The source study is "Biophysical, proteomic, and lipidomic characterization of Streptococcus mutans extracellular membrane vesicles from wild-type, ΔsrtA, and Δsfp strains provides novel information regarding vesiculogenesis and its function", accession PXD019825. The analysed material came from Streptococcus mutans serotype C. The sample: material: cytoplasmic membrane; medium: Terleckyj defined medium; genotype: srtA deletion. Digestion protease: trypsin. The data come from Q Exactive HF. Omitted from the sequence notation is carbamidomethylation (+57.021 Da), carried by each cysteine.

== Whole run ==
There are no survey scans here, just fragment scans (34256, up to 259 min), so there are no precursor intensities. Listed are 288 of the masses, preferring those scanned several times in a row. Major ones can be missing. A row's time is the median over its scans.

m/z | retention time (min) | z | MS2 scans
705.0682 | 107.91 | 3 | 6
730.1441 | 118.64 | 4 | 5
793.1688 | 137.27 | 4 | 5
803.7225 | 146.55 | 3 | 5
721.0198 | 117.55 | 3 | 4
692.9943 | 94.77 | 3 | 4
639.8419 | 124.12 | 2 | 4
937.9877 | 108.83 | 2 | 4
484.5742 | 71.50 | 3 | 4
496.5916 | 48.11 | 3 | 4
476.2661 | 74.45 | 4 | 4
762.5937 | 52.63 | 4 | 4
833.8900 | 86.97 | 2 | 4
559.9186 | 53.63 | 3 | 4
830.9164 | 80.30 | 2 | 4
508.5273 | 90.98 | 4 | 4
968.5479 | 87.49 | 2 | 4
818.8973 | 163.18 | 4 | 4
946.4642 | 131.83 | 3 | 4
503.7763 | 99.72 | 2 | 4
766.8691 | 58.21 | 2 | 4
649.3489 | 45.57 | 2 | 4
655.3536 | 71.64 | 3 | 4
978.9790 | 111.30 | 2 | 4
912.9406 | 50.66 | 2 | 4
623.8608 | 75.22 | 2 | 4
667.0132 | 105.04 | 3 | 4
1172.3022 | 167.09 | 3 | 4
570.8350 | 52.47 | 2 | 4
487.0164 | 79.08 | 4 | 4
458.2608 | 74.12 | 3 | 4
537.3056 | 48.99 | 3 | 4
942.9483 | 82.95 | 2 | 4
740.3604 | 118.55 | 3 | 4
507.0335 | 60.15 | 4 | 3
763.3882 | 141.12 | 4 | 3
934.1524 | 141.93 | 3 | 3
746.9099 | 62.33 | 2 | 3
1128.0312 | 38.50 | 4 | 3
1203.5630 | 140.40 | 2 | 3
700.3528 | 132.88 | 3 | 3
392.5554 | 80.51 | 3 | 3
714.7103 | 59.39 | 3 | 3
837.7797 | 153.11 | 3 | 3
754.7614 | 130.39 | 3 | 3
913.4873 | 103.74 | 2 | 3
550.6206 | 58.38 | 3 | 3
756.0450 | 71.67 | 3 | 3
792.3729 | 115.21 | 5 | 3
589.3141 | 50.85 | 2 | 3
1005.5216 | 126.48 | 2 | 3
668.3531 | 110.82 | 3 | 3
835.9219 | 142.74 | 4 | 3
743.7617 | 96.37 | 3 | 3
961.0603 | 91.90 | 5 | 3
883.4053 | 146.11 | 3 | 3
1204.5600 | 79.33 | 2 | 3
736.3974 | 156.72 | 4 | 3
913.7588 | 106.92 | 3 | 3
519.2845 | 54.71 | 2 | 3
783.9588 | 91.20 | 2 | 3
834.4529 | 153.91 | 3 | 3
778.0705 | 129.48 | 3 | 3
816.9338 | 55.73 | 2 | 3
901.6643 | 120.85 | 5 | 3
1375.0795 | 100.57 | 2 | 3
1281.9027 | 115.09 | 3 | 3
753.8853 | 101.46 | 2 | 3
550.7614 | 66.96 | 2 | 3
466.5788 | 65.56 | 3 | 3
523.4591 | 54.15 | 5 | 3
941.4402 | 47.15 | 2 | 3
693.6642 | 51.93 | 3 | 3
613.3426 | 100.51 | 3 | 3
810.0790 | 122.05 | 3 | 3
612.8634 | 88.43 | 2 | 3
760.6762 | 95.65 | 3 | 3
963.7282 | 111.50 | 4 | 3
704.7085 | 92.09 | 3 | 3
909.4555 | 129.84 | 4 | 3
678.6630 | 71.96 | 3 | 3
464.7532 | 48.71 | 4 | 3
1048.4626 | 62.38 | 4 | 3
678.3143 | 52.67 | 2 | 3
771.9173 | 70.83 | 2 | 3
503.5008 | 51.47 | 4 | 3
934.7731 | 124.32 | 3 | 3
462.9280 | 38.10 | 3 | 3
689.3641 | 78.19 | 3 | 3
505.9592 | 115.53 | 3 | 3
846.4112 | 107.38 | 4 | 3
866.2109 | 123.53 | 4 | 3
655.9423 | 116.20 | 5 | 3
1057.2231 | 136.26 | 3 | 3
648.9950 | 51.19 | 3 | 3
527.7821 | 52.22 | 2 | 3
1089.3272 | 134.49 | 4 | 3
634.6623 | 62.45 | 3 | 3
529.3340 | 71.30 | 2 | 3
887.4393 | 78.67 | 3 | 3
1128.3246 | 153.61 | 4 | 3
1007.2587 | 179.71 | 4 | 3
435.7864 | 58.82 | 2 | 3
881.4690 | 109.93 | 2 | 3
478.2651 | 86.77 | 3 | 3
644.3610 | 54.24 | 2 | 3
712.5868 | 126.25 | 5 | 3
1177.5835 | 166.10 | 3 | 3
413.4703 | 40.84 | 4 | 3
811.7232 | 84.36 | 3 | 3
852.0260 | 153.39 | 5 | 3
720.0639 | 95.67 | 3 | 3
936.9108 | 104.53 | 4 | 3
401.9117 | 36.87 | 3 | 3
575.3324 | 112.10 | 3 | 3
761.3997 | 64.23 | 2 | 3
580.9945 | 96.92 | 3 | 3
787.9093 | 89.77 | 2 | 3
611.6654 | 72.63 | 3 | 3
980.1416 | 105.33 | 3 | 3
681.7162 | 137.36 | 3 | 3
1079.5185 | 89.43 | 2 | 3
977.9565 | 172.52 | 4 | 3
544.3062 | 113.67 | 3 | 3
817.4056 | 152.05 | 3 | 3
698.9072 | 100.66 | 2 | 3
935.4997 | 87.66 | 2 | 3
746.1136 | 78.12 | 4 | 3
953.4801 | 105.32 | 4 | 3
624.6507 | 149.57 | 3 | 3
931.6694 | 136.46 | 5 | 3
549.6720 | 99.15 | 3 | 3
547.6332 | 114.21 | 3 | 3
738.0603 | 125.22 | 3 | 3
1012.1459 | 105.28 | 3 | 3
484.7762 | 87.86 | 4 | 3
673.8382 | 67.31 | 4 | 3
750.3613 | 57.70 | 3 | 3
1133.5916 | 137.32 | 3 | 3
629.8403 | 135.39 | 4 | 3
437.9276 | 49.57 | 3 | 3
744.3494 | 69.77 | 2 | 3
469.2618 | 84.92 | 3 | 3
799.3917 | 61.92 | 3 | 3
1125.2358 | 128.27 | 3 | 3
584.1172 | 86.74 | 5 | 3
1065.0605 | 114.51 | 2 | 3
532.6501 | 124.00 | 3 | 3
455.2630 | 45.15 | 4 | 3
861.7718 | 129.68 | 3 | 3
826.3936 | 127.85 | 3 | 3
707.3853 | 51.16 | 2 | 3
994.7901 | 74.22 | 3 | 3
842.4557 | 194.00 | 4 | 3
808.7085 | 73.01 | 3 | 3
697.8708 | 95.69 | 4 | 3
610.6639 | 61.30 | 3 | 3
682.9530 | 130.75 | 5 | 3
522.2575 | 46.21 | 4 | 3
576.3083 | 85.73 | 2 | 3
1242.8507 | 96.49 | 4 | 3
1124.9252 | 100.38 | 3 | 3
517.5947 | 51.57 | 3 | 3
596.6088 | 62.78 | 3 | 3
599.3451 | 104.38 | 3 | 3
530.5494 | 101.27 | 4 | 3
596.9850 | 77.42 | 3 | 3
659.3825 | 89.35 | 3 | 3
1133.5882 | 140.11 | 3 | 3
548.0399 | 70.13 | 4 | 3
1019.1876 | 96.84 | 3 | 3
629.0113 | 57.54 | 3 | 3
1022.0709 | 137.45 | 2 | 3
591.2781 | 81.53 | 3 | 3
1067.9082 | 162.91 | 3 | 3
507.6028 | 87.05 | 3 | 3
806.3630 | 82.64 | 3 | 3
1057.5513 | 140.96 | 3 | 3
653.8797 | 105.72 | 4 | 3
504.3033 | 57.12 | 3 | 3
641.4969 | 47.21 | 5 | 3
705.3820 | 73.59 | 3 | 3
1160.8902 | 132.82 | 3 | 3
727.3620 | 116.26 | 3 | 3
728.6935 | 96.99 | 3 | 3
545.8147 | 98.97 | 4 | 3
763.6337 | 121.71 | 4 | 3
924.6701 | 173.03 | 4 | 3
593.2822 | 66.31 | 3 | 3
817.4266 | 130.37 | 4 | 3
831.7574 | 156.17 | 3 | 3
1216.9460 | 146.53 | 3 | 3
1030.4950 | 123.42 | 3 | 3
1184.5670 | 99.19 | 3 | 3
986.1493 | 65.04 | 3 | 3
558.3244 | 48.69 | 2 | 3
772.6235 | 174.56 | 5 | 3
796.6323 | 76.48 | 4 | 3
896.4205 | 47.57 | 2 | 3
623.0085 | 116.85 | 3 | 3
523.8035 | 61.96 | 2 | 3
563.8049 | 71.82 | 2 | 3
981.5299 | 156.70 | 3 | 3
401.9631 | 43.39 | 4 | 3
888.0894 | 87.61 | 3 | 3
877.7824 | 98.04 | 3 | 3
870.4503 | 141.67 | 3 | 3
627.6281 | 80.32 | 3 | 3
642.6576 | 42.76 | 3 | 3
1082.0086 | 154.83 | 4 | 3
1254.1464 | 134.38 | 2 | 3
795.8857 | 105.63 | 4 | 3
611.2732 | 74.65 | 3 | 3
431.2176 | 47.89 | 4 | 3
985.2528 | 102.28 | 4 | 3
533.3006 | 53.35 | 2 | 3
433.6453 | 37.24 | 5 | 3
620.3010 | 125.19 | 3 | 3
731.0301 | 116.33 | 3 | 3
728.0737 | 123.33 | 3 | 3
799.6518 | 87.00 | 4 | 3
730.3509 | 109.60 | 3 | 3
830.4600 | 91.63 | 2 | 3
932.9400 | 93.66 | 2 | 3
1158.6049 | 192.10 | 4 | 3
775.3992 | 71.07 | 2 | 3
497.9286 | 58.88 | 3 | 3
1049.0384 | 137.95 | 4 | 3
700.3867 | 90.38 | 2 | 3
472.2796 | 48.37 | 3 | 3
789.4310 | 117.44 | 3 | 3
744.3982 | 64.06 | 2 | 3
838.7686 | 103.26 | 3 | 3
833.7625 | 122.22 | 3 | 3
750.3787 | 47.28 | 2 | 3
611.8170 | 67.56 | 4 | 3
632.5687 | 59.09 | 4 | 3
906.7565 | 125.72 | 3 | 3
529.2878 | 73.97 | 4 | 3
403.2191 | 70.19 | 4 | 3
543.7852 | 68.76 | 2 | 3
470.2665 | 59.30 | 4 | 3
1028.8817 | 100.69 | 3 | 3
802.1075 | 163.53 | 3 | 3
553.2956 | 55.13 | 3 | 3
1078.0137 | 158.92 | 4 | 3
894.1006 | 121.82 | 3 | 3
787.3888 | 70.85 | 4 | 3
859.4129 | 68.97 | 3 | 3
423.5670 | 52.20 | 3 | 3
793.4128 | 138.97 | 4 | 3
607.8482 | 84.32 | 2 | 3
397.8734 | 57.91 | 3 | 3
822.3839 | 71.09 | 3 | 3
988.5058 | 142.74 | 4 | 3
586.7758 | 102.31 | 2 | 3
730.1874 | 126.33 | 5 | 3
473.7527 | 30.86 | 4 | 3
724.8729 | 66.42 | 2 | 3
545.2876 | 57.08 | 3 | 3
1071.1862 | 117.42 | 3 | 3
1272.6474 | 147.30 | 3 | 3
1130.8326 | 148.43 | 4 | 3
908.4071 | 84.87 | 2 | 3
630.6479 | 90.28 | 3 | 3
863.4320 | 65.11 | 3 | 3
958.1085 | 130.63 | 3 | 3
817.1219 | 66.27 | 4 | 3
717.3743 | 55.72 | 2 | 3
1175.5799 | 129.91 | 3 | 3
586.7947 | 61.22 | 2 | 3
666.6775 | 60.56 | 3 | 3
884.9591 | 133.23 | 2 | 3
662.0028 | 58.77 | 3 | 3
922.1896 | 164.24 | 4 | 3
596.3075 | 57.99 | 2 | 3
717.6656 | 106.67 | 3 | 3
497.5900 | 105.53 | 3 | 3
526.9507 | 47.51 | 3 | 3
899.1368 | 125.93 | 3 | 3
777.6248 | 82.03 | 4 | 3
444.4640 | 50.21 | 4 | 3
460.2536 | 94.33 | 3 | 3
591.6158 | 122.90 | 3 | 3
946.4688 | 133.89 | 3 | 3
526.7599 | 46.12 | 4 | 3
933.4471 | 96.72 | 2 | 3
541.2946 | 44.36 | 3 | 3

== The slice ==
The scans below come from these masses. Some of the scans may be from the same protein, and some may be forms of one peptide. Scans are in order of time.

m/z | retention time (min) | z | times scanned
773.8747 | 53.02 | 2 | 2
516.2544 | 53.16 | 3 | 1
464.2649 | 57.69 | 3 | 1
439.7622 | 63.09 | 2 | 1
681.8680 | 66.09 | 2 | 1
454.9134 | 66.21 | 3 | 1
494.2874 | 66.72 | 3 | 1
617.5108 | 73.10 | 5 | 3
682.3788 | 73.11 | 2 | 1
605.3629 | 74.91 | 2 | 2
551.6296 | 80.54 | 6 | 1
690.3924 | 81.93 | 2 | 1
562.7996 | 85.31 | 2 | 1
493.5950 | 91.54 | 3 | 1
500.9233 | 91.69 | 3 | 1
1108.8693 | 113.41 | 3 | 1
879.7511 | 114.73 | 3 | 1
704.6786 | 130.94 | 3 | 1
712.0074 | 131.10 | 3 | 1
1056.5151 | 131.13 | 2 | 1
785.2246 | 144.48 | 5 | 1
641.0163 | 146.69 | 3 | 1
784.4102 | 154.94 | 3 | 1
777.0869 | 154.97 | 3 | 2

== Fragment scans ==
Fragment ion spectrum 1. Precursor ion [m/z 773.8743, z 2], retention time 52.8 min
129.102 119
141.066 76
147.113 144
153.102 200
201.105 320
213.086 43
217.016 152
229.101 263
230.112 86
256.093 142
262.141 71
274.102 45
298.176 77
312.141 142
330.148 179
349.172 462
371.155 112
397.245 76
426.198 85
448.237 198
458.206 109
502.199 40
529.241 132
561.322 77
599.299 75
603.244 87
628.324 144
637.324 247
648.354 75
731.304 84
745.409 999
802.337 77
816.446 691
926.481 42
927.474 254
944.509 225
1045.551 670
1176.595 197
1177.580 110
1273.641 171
Match: ASDPMTQAPSLVSDK
Probability correct: 99%
Not ruled out: none found
From: Aspartate--tRNA ligase 2 (aspS2, Q8DRV9)
Fragment assignments: y1 at 147.113, y2 at 262.141, y3 at 349.172, y4 at 448.237, y5 at 561.322, y6 at 648.354, y7 at 745.409, y8 at 816.446, y9 at 944.509, y10 at 1045.551, y11 at 1176.595, y12 at 1273.641, y12++ at 637.324, b3 at 274.102, b4 at 371.155, b5 at 502.199, b6 at 603.244, b7 at 731.304, b8 at 802.337, y1-H2O at 129.102, y9-H2O at 926.481, y9-NH3 at 927.474, y12-H2O++ at 628.324, b2-H2O at 141.066, b3-H2O at 256.093, int(PM-CO) at 201.105, int(DP) at 213.086, int(PM) at 229.101, int(TQ) at 230.112, int(PSL) at 298.176, int(PMT) at 330.148, int(PSLV) at 397.245, int(PMTQ) at 458.206, int(PMTQA) at 529.241, int(PSLVSD) at 599.299

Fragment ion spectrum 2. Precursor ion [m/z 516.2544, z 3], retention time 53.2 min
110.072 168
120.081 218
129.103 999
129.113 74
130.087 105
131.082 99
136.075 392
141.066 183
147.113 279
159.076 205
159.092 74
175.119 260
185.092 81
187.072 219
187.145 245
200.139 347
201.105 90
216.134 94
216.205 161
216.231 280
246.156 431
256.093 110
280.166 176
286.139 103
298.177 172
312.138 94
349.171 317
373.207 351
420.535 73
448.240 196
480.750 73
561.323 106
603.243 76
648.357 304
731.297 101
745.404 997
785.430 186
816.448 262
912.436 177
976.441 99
The same neutral mass as scan 1, at another charge and at about the same time. Recurring here: scan 1's b7, y1, y3, y4, y5, y6, y7 and y8.
Match: ASDPMTQAPSLVSDK
Probability correct: 99%
Not ruled out: none found
From: Aspartate--tRNA ligase 2 (aspS2, Q8DRV9)
Fragment assignments: y1 at 147.113, y3 at 349.171, y4 at 448.240, y5 at 561.323, y6 at 648.357, y7 at 745.404, y7++ at 373.207, y8 at 816.448, b2 at 159.076, b6 at 603.243, b7 at 731.297, y1-H2O at 129.103, y1-NH3 at 130.087, b2-H2O at 141.066, b3-H2O at 256.093, a2 at 131.082, int(PS) at 185.092, int(PSL-H2O) at 280.166, int(PSL) at 298.177

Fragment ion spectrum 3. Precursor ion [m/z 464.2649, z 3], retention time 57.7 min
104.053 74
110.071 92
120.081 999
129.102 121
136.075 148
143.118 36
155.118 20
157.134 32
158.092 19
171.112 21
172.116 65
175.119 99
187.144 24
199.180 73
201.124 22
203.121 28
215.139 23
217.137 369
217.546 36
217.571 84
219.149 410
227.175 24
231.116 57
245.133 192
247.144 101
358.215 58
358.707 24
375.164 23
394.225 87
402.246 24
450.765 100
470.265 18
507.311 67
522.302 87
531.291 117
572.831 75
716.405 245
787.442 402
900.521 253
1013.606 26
Match: FVMLLAGKENIR
Probability correct: 90%
Not ruled out: none found
From: Aspartate--tRNA ligase 2 (aspS2, Q8DRV9)
Fragment assignments: y1 at 175.119, y3 at 402.246, y4 at 531.291, y6 at 716.405, y6++ at 358.707, y7 at 787.442, y7++ at 394.225, y8 at 900.521, y8++ at 450.765, y9 at 1013.606, y9++ at 507.311, y10++ at 572.831, b2 at 247.144, y1-NH3 at 158.092, a2 at 219.149, int(LL-CO) at 199.180, int(VM-CO) at 203.121, int(ML-CO) at 217.137, int(LL) at 227.175, int(VM) at 231.116, int(ML) at 245.133, int(MLL) at 358.215, imm M at 104.053, imm F at 120.081

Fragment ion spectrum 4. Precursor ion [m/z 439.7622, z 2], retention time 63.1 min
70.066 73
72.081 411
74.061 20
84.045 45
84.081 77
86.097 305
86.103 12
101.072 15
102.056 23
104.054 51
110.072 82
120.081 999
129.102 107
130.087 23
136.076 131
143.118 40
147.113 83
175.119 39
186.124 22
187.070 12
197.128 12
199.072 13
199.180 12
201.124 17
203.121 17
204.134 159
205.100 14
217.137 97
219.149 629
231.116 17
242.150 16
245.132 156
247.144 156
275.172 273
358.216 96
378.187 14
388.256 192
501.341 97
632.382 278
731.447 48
Relative to scan 3, the neutral mass is about 512.26 Da lighter. Shared peaks include scan 3's b2. Shifted by that mass: that scan's y7 to 275.172 (y3 here), y8 to 388.256 (y4 here), y9 to 501.341 (y5 here).
Match: FVMLLAGK
Probability correct: 99%
Not ruled out: none found
From: Aspartate--tRNA ligase 2 (aspS2, Q8DRV9)
Fragment assignments: y1 at 147.113, y2 at 204.134, y3 at 275.172, y4 at 388.256, y5 at 501.341, y6 at 632.382, y7 at 731.447, b2 at 247.144, b3 at 378.187, y1-H2O at 129.102, y1-NH3 at 130.087, y2-H2O at 186.124, a2 at 219.149, int(VM-CO) at 203.121, int(ML-CO) at 217.137, int(VM) at 231.116, int(LAG) at 242.150, int(ML) at 245.132, int(MLL) at 358.216, imm V at 72.081, imm K-NH3 at 84.081, imm L/I at 86.097, imm M at 104.054, imm F at 120.081

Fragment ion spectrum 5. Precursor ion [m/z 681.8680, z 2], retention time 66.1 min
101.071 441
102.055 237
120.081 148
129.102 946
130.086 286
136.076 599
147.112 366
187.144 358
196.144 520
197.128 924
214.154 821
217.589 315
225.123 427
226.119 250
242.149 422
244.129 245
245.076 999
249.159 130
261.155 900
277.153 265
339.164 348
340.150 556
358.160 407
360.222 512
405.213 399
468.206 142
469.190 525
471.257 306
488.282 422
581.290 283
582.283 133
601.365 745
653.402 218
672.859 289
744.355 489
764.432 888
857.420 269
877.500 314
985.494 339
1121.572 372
Match: QLDELYLQVNK
Probability correct: 99%
Not ruled out: none found
From: Aspartate--tRNA ligase 2 (aspS2, Q8DRV9)
Fragment assignments: y1 at 147.112, y2 at 261.155, y3 at 360.222, y4 at 488.282, y5 at 601.365, y6 at 764.432, y9 at 1121.572, b2 at 242.149, y1-H2O at 129.102, y1-NH3 at 130.086, y2-NH3 at 244.129, y4-NH3 at 471.257, b2-NH3 at 225.123, b3-H2O at 339.164, b3-NH3 at 340.150, b4-H2O at 468.206, b4-NH3 at 469.190, b5-H2O at 581.290, b6-H2O at 744.355, b8-H2O at 985.494, a1 at 101.071, a2 at 214.154, p-H2O++ at 672.859, int(DE) at 245.076, int(LY-CO) at 249.159, int(LY) at 277.153, int(LDE) at 358.160, int(YLQ) at 405.213, imm E at 102.055, imm Y at 136.076

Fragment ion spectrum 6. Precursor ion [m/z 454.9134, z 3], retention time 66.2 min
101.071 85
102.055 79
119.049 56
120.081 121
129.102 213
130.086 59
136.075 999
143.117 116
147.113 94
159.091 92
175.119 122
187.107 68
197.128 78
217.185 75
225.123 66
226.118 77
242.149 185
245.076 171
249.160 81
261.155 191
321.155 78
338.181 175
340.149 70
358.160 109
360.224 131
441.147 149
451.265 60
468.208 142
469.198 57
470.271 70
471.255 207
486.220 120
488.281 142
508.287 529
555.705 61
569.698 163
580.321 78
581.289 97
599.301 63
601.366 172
The same neutral mass as scan 5, in a different charge state and at about the same time. Recurring here: scan 5's b2, y1, y2, y3, y4 and y5.
Match: QLDELYLQVNK
Probability correct: 99%
Not ruled out: none found
From: Aspartate--tRNA ligase 2 (aspS2, Q8DRV9)
Fragment assignments: y1 at 147.113, y2 at 261.155, y3 at 360.224, y4 at 488.281, y5 at 601.366, b2 at 242.149, b4 at 486.220, b5 at 599.301, y1-H2O at 129.102, y1-NH3 at 130.086, y4-H2O at 470.271, y4-NH3 at 471.255, b2-NH3 at 225.123, b3-NH3 at 340.149, b4-H2O at 468.208, b4-NH3 at 469.198, b5-H2O at 581.289, a1 at 101.071, int(DE) at 245.076, int(LDE) at 358.160, imm E at 102.055, imm Y at 136.075

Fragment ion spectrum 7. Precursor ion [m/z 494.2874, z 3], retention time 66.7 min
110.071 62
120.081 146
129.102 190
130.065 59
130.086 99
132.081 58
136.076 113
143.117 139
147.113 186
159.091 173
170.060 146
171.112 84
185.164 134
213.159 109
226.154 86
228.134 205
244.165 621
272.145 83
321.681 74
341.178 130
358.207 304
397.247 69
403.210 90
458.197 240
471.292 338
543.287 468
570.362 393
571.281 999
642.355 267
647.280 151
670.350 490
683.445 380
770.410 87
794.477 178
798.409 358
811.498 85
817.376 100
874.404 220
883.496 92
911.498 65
Match: DREGIVQLVINPK
Probability correct: 99%
Not ruled out: none found
From: Aspartate--tRNA ligase 2 (aspS2, Q8DRV9)
Fragment assignments: y1 at 147.113, y2 at 244.165, y3 at 358.207, y4 at 471.292, y5 at 570.362, y6 at 683.445, y7 at 811.498, b4 at 458.197, b5 at 571.281, b6 at 670.350, b7 at 798.409, b8 at 911.498, y1-H2O at 129.102, y1-NH3 at 130.086, y2-H2O at 226.154, y3-NH3 at 341.178, y7-NH3 at 794.477, a5 at 543.287, a6 at 642.355, a7 at 770.410, a8 at 883.496, int(GI-CO) at 143.117, int(GI) at 171.112, int(IV-CO) at 185.164, int(IV) at 213.159, int(VQ) at 228.134

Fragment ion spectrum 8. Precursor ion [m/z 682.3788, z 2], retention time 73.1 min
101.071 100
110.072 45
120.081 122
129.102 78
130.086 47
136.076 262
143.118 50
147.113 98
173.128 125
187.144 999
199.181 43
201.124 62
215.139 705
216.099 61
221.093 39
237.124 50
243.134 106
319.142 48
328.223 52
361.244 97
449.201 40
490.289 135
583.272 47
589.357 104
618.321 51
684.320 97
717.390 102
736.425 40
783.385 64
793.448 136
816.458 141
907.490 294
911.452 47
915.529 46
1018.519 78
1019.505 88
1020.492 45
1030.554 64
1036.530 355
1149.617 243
Match: TLIENGFVETIK
Probability correct: 99%
Not ruled out: none found
From: Orotate phosphoribosyltransferase (pyrE, Q8DTV2)
Fragment assignments: y1 at 147.113, y3 at 361.244, y4 at 490.289, y5 at 589.357, y6 at 736.425, y7 at 793.448, y8 at 907.490, y9 at 1036.530, y10 at 1149.617, b2 at 215.139, b3 at 328.223, y1-H2O at 129.102, y1-NH3 at 130.086, y9-H2O at 1018.519, y9-NH3 at 1019.505, a2 at 187.144, int(IE) at 243.134, int(NGF) at 319.142, imm F at 120.081
Further peaks fit a co-eluting peptide: SITYQPSGSIVQVTGDYTK [z=3] - b2 at 201.124, y5 at 583.272, y6 at 684.320, y7 at 783.385, y8 at 911.452

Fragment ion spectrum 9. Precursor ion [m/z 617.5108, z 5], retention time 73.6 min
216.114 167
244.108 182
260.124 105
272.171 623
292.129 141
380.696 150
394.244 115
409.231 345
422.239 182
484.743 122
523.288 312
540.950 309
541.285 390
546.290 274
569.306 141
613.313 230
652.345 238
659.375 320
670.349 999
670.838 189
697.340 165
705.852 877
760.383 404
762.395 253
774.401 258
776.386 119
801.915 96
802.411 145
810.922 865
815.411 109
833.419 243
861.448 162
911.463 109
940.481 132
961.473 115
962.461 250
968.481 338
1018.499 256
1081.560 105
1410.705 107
Match: unidentified

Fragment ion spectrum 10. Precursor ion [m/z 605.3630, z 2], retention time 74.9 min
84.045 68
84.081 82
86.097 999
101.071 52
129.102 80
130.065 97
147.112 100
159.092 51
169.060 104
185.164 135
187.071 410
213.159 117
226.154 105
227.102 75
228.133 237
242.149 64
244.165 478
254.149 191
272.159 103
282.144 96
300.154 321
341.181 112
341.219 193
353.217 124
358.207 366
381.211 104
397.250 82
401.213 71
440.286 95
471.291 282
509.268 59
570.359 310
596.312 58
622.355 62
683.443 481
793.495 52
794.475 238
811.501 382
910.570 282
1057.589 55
Compared with scan 7, the neutral mass is about 271.13 Da lighter. Shared peaks include that scan's y1, y2, y3, y4, y5, y6 and y7. Shifted by that mass: scan 7's b4 to 187.071 (b2 here), b5 to 300.154 (b3 here).
Match: EGIVQLVINPK
Probability correct: 99%
Not ruled out: none found
From: Aspartate--tRNA ligase 2 (aspS2, Q8DRV9)
Fragment assignments: y1 at 147.112, y2 at 244.165, y3 at 358.207, y4 at 471.291, y5 at 570.359, y6 at 683.443, y7 at 811.501, y8 at 910.570, b2 at 187.071, b3 at 300.154, y1-H2O at 129.102, y2-H2O at 226.154, y3-NH3 at 341.181, y7-NH3 at 794.475, b2-H2O at 169.060, b3-H2O at 282.144, b4-H2O at 381.211, b5-H2O at 509.268, b6-H2O at 622.355, a3 at 272.159, int(IV-CO) at 185.164, int(IV) at 213.159, int(VQ) at 228.133, int(QL) at 242.149, int(IVQ) at 341.219, int(VQLV) at 440.286, imm E-H2O at 84.045, imm K-NH3 at 84.081, imm L/I at 86.097, imm Q at 101.071

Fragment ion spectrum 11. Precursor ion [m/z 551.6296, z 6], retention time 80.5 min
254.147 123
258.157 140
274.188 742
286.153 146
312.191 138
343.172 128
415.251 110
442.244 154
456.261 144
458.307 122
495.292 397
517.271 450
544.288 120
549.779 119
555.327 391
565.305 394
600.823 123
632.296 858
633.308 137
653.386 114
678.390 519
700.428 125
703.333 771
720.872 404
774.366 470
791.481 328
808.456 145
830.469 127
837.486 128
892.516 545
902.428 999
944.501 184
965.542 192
Match: no confident match

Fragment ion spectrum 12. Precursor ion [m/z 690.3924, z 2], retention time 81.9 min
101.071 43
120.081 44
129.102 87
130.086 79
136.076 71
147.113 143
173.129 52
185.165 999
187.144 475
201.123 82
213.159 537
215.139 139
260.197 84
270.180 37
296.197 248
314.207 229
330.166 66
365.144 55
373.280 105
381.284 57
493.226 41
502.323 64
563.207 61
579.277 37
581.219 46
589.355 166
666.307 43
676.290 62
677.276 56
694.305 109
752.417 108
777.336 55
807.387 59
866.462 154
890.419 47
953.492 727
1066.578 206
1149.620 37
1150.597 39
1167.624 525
Match: LVTLSNYSELIK
Probability correct: 99%
Not ruled out: none found
From: Orotate phosphoribosyltransferase (pyrE, Q8DTV2)
Fragment assignments: y1 at 147.113, y2 at 260.197, y3 at 373.280, y4 at 502.323, y5 at 589.355, y6 at 752.417, y7 at 866.462, y8 at 953.492, y9 at 1066.578, y10 at 1167.624, b2 at 213.159, b3 at 314.207, y1-H2O at 129.102, y1-NH3 at 130.086, y10-H2O at 1149.620, y10-NH3 at 1150.597, b3-H2O at 296.197, a2 at 185.165, int(VT-CO) at 173.129, int(TL-CO) at 187.144, int(VT) at 201.123, int(TL) at 215.139, int(SEL) at 330.166, int(SNY) at 365.144, int(YSEL) at 493.226, imm Y at 136.076

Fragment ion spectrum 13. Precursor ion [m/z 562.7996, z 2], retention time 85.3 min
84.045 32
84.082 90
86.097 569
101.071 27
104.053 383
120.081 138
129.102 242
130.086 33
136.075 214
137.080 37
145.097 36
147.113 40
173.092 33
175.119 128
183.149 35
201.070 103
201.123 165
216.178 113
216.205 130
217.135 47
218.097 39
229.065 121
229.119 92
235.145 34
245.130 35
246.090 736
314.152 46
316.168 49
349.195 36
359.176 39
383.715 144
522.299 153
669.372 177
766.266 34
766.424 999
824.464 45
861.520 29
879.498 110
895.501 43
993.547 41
Match: MNLPFAYIR
Probability correct: 99%
Not ruled out: none found
From: Orotate phosphoribosyltransferase (pyrE, Q8DTV2)
Fragment assignments: y1 at 175.119, y4 at 522.299, y5 at 669.372, y6 at 766.424, y6++ at 383.715, y8 at 993.547, b2 at 246.090, b3 at 359.176, b2-NH3 at 229.065, a2 at 218.097, int(PF-CO) at 217.135, int(PF) at 245.130, int(PFA) at 316.168, imm L/I at 86.097, imm M at 104.053, imm F at 120.081, imm Y at 136.075, imm Y isotope at 137.080

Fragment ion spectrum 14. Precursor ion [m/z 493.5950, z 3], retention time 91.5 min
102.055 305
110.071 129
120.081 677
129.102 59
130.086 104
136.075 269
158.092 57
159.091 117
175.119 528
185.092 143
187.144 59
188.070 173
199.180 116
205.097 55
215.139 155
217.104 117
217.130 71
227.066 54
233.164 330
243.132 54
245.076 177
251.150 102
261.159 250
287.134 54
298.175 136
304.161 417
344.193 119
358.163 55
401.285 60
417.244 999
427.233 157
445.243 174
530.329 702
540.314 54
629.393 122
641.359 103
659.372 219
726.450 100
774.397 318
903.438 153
Match: FLTTIEDELIER
Probability correct: 99%
Not ruled out: none found
From: Aspartate--tRNA ligase 2 (aspS2, Q8DRV9)
Fragment assignments: y1 at 175.119, y2 at 304.161, y3 at 417.244, y4 at 530.329, y5 at 659.372, y6 at 774.397, y7 at 903.438, b2 at 261.159, y1-NH3 at 158.092, y2-NH3 at 287.134, y5-H2O at 641.359, b3-H2O at 344.193, b4-H2O at 445.243, a2 at 233.164, int(LT-CO) at 187.144, int(LT) at 215.139, int(ED-H2O) at 227.066, int(IE) at 243.132, int(ED) at 245.076, int(IED) at 358.163, imm E at 102.055, imm F at 120.081

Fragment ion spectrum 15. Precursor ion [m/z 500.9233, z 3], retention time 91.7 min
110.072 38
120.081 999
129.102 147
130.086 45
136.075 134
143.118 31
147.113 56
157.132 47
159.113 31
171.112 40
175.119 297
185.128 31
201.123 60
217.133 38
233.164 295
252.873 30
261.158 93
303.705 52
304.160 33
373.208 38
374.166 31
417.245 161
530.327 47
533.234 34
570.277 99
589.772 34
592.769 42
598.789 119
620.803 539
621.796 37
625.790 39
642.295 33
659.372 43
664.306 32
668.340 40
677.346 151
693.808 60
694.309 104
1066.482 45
Relative to scan 14, this peptide measures about 21.98 Da heavier. The peaks in common include that scan's b2, y1, y2, y3, y4 and y5.
Match: FLTTIEDELIER with a sodium ion in place of a proton (+21.982 Da); the site is not settled
Probability correct: 90%
Not ruled out: none found
From: Aspartate--tRNA ligase 2 (aspS2, Q8DRV9)
Fragment assignments: y1 at 175.119, y2 at 304.160, y3 at 417.245, y4 at 530.327, y5 at 659.372, y9++ at 570.277, y10++ at 620.803, y11++ at 677.346, b2 at 261.158, y11-H2O++ at 668.340, a2 at 233.164, imm F at 120.081

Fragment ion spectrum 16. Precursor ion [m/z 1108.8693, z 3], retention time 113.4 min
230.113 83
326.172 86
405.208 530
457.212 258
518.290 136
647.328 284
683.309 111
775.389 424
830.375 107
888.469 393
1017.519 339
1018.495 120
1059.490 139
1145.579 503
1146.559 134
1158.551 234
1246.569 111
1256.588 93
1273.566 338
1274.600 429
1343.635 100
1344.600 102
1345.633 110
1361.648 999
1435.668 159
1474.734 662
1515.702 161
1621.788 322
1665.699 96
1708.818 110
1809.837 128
Match: GDRQPEFTQVDLETSFLSEQEIQEITER
Probability correct: 99%
Not ruled out: none found
From: Aspartate--tRNA ligase 2 (aspS2, Q8DRV9)
Fragment assignments: y3 at 405.208, y4 at 518.290, y5 at 647.328, y6 at 775.389, y7 at 888.469, y8 at 1017.519, y9 at 1145.579, y10 at 1274.600, y11 at 1361.648, y12 at 1474.734, y13 at 1621.788, y14 at 1708.818, b4 at 457.212, b6 at 683.309, b7 at 830.375, b9 at 1059.490, b10 at 1158.551, b11 at 1273.566, b13 at 1515.702, y10-H2O at 1256.588, y11-H2O at 1343.635, int(TQ) at 230.113

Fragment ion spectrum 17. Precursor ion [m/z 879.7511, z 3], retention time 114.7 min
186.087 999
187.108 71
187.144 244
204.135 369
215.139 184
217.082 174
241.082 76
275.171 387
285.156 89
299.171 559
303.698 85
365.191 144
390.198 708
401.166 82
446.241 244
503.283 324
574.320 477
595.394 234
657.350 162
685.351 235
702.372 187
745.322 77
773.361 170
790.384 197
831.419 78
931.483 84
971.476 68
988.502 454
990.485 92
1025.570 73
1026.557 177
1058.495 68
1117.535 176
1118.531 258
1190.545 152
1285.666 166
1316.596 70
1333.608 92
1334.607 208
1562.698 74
Match: no confident match
Seems to contain ions of: ANLFTGWADVDLSEEGTQQAIDAGK [z=3] - b2 at 186.087, y2 at 204.135, y3 at 275.171, b3 at 299.171, y4 at 390.198, b4 at 446.241, y5 at 503.283, y6 at 574.320, b7 at 790.384, y9 at 931.483, y10 at 988.502, b11 at 1190.545

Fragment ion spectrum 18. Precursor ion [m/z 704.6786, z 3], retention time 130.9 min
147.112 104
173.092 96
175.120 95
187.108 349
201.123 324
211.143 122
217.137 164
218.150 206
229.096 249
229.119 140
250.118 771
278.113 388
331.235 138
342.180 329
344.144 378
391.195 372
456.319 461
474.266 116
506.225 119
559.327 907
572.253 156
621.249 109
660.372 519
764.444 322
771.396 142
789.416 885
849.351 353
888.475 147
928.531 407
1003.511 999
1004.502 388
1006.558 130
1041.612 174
Match: NYLDDLDFIDVETPMLAK
Probability correct: 99%
Not ruled out: none found
From: Aspartate--tRNA ligase 2 (aspS2, Q8DRV9)
Fragment assignments: y1 at 147.112, y2 at 218.150, y3 at 331.235, y5 at 559.327, y6 at 660.372, y7 at 789.416, y8 at 888.475, y9 at 1003.511, b2 at 278.113, b3 at 391.195, b4 at 506.225, b5 at 621.249, b7 at 849.351, y2-NH3 at 201.123, y7-H2O at 771.396, a2 at 250.118, int(LD) at 229.119, int(LDD) at 344.144
Further peaks fit a co-eluting peptide: KHANLSIIEITDVNNLIETLEPLVK [z=4] - y4 at 456.319, b7 at 764.444, y8 at 928.531, y9 at 1041.612

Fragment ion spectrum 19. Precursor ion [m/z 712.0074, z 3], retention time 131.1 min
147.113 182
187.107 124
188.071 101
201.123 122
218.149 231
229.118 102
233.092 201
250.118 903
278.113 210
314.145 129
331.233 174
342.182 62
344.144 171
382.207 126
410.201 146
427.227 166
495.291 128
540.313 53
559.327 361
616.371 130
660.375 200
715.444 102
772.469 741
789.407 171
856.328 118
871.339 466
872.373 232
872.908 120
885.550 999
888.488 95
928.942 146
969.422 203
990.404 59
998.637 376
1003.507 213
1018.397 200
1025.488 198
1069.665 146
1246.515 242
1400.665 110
Compared with scan 18, this peptide measures about 21.99 Da heavier. Shared peaks include that scan's y1, y2, y3, y5, y6, y7, y8 and y9. Moved by the same mass: scan 18's b7 to 871.339.
Match: NYLDDLDFIDVETPMLAK with a sodium ion in place of a proton (+21.982 Da) (unlocalised)
Probability correct: 90%
Not ruled out: none found
From: Aspartate--tRNA ligase 2 (aspS2, Q8DRV9)
Fragment assignments: y1 at 147.113, y2 at 218.149, y3 at 331.233, y5 at 559.327, y6 at 660.375, y7 at 789.407, y8 at 888.488, y9 at 1003.507, y12 at 1400.665, y16++ at 928.942, b2 at 278.113, b7 at 871.339, b8 at 1018.397, b10 at 1246.515, y2-NH3 at 201.123, a2 at 250.118, int(LD) at 229.118, int(PML) at 342.182, int(LDD) at 344.144

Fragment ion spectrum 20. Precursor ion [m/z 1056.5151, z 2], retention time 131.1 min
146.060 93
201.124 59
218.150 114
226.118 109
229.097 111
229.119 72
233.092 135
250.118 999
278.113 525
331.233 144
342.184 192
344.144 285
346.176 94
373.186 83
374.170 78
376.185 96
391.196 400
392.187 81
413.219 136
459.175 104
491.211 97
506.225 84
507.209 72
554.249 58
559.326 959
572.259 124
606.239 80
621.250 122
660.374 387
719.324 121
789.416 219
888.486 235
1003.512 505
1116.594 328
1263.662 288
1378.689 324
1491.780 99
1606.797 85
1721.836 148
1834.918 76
Same neutral mass as scan 18, at another charge and at about the same time. Recurring here: that scan's b5, y2, y3, y5, y6, y7, y8 and y9.
Match: NYLDDLDFIDVETPMLAK
Probability correct: 99%
Not ruled out: none found
From: Aspartate--tRNA ligase 2 (aspS2, Q8DRV9)
Fragment assignments: y2 at 218.150, y3 at 331.233, y5 at 559.326, y6 at 660.374, y7 at 789.416, y8 at 888.486, y9 at 1003.512, y10 at 1116.594, y11 at 1263.662, y12 at 1378.689, y13 at 1491.780, y14 at 1606.797, y15 at 1721.836, y16 at 1834.918, b2 at 278.113, b3 at 391.196, b4 at 506.225, b5 at 621.250, y2-NH3 at 201.124, b3-H2O at 373.186, b3-NH3 at 374.170, a2 at 250.118, int(LD) at 229.119, int(PML) at 342.184, int(LDD) at 344.144, int(LDF) at 376.185, int(PMLA) at 413.219, int(DDLD) at 459.175, int(DLDF) at 491.211, int(YLDD) at 507.209

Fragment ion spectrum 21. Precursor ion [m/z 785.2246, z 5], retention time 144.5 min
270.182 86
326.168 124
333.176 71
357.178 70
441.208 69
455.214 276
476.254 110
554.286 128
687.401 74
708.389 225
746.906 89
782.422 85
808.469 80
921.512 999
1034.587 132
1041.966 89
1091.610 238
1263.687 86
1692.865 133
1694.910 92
Match: TLIENGFVETIKEAFPEVEVIAGTATAGIPHGAIIADK
Probability correct: 60%
Not ruled out: none found
From: Orotate phosphoribosyltransferase (pyrE, Q8DTV2), if the peptide is right
Fragment assignments: y3 at 333.176, y7 at 687.401, y9 at 921.512, y10 at 1034.587, y11 at 1091.610, y13 at 1263.687, y16++ at 746.906, y17++ at 782.422, b15 at 1692.865, b5-NH3 at 554.286, int(PEV) at 326.168, int(PHGAI) at 476.254

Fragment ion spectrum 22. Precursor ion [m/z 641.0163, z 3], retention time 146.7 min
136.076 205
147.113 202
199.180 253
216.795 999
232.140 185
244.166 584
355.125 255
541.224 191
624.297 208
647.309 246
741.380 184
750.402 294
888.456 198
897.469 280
Match: EGADVLGVVAIFTYELPK
Probability correct: 90%
Not ruled out: none found
From: Orotate phosphoribosyltransferase (pyrE, Q8DTV2)
Fragment assignments: y1 at 147.113, y2 at 244.166, y6 at 750.402, y7 at 897.469, b8 at 741.380, b4-H2O at 355.125, b7-H2O at 624.297, imm Y at 136.076

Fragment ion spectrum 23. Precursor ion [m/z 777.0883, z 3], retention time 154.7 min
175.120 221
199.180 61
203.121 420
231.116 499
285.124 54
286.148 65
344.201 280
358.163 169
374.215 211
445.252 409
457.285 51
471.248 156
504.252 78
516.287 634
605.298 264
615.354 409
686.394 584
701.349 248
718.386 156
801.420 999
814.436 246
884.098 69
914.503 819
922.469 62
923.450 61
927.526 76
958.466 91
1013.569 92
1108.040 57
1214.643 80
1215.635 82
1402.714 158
Match: MVIIEDLISTGGSVLDAVAAAQR
Probability correct: 99%
Not ruled out: none found
From: Orotate phosphoribosyltransferase (pyrE, Q8DTV2)
Fragment assignments: y1 at 175.120, y3 at 374.215, y4 at 445.252, y5 at 516.287, y6 at 615.354, y7 at 686.394, y8 at 801.420, y9 at 914.503, y10 at 1013.569, y13 at 1214.643, y15 at 1402.714, b2 at 231.116, b3 at 344.201, b4 at 457.285, b6 at 701.349, b7 at 814.436, b8 at 927.526, y2-NH3 at 286.148, a2 at 203.121, int(IED) at 358.163, int(IIED) at 471.248

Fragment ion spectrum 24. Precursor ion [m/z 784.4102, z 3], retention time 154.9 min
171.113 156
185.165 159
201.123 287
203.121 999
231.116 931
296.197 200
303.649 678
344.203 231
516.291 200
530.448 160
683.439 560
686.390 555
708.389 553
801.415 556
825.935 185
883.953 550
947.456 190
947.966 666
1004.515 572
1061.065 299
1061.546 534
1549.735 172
Match: MVIIEDLISTGGSVLDAVAAAQR + a sodium ion in place of a proton (+21.982 Da) (site open)
Probability correct: 40%
Not ruled out: none found
From: Orotate phosphoribosyltransferase (pyrE, Q8DTV2), if the peptide is right
Fragment assignments: y5 at 516.291, y7 at 686.390, y17++ at 825.935, y19++ at 947.966, y20++ at 1004.515, y21++ at 1061.065, b2 at 231.116, b3 at 344.203, a2 at 203.121, int(AV) at 171.113, int(IS) at 201.123

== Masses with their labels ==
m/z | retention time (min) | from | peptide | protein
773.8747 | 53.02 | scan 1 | ASDPMTQAPSLVSDK | aspS2
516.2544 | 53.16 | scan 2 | ASDPMTQAPSLVSDK | aspS2
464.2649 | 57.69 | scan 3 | FVMLLAGKENIR | aspS2
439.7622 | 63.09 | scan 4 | FVMLLAGK | aspS2
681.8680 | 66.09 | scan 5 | QLDELYLQVNK | aspS2
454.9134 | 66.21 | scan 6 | QLDELYLQVNK | aspS2
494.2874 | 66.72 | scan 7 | DREGIVQLVINPK | aspS2
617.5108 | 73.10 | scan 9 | unknown | -
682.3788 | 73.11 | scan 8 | TLIENGFVETIK | pyrE
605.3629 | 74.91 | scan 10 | EGIVQLVINPK | aspS2
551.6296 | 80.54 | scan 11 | unknown | -
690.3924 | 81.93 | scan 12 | LVTLSNYSELIK | pyrE
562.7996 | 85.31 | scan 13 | MNLPFAYIR | pyrE
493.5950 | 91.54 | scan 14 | FLTTIEDELIER | aspS2
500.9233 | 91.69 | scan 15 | FLTTIEDELIER + a sodium ion in place of a proton (+21.982 Da) (site open) | aspS2
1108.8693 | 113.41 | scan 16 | GDRQPEFTQVDLETSFLSEQEIQEITER | aspS2
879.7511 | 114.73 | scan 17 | unknown | -
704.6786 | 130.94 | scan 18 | NYLDDLDFIDVETPMLAK | aspS2
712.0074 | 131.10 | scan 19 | NYLDDLDFIDVETPMLAK and a sodium ion in place of a proton (+21.982 Da), position not fixed by the fragments | aspS2
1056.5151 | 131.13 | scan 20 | NYLDDLDFIDVETPMLAK | aspS2
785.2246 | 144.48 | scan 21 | TLIENGFVETIKEAFPEVEVIAGTATAGIPHGAIIADK (uncertain) | pyrE, if the peptide is right
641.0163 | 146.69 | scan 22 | EGADVLGVVAIFTYELPK | pyrE
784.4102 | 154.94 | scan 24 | MVIIEDLISTGGSVLDAVAAAQR, carrying a sodium ion in place of a proton (+21.982 Da) at an undetermined site (only a guess) | pyrE, if the peptide is right
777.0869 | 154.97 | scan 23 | MVIIEDLISTGGSVLDAVAAAQR | pyrE

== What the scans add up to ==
- Scans 1, 2, 3, 4, 5, 6, 7, 10, 14, 15, 16, 18, 19 and 20: 9 peptides of Aspartate--tRNA ligase 2 (aspS2, Q8DRV9). These scans cover residues 41-53, 153-170, 226-253, 366-377, 533-544 and 555-580 of its 589 residues.
- Scans 8, 12, 13, 22 and 23: 5 peptides of Orotate phosphoribosyltransferase (pyrE, Q8DTV2). These scans cover residues 50-61, 88-96, 118-158 and 170-181 of its 209 residues. Scans 21 and 24 may belong here too.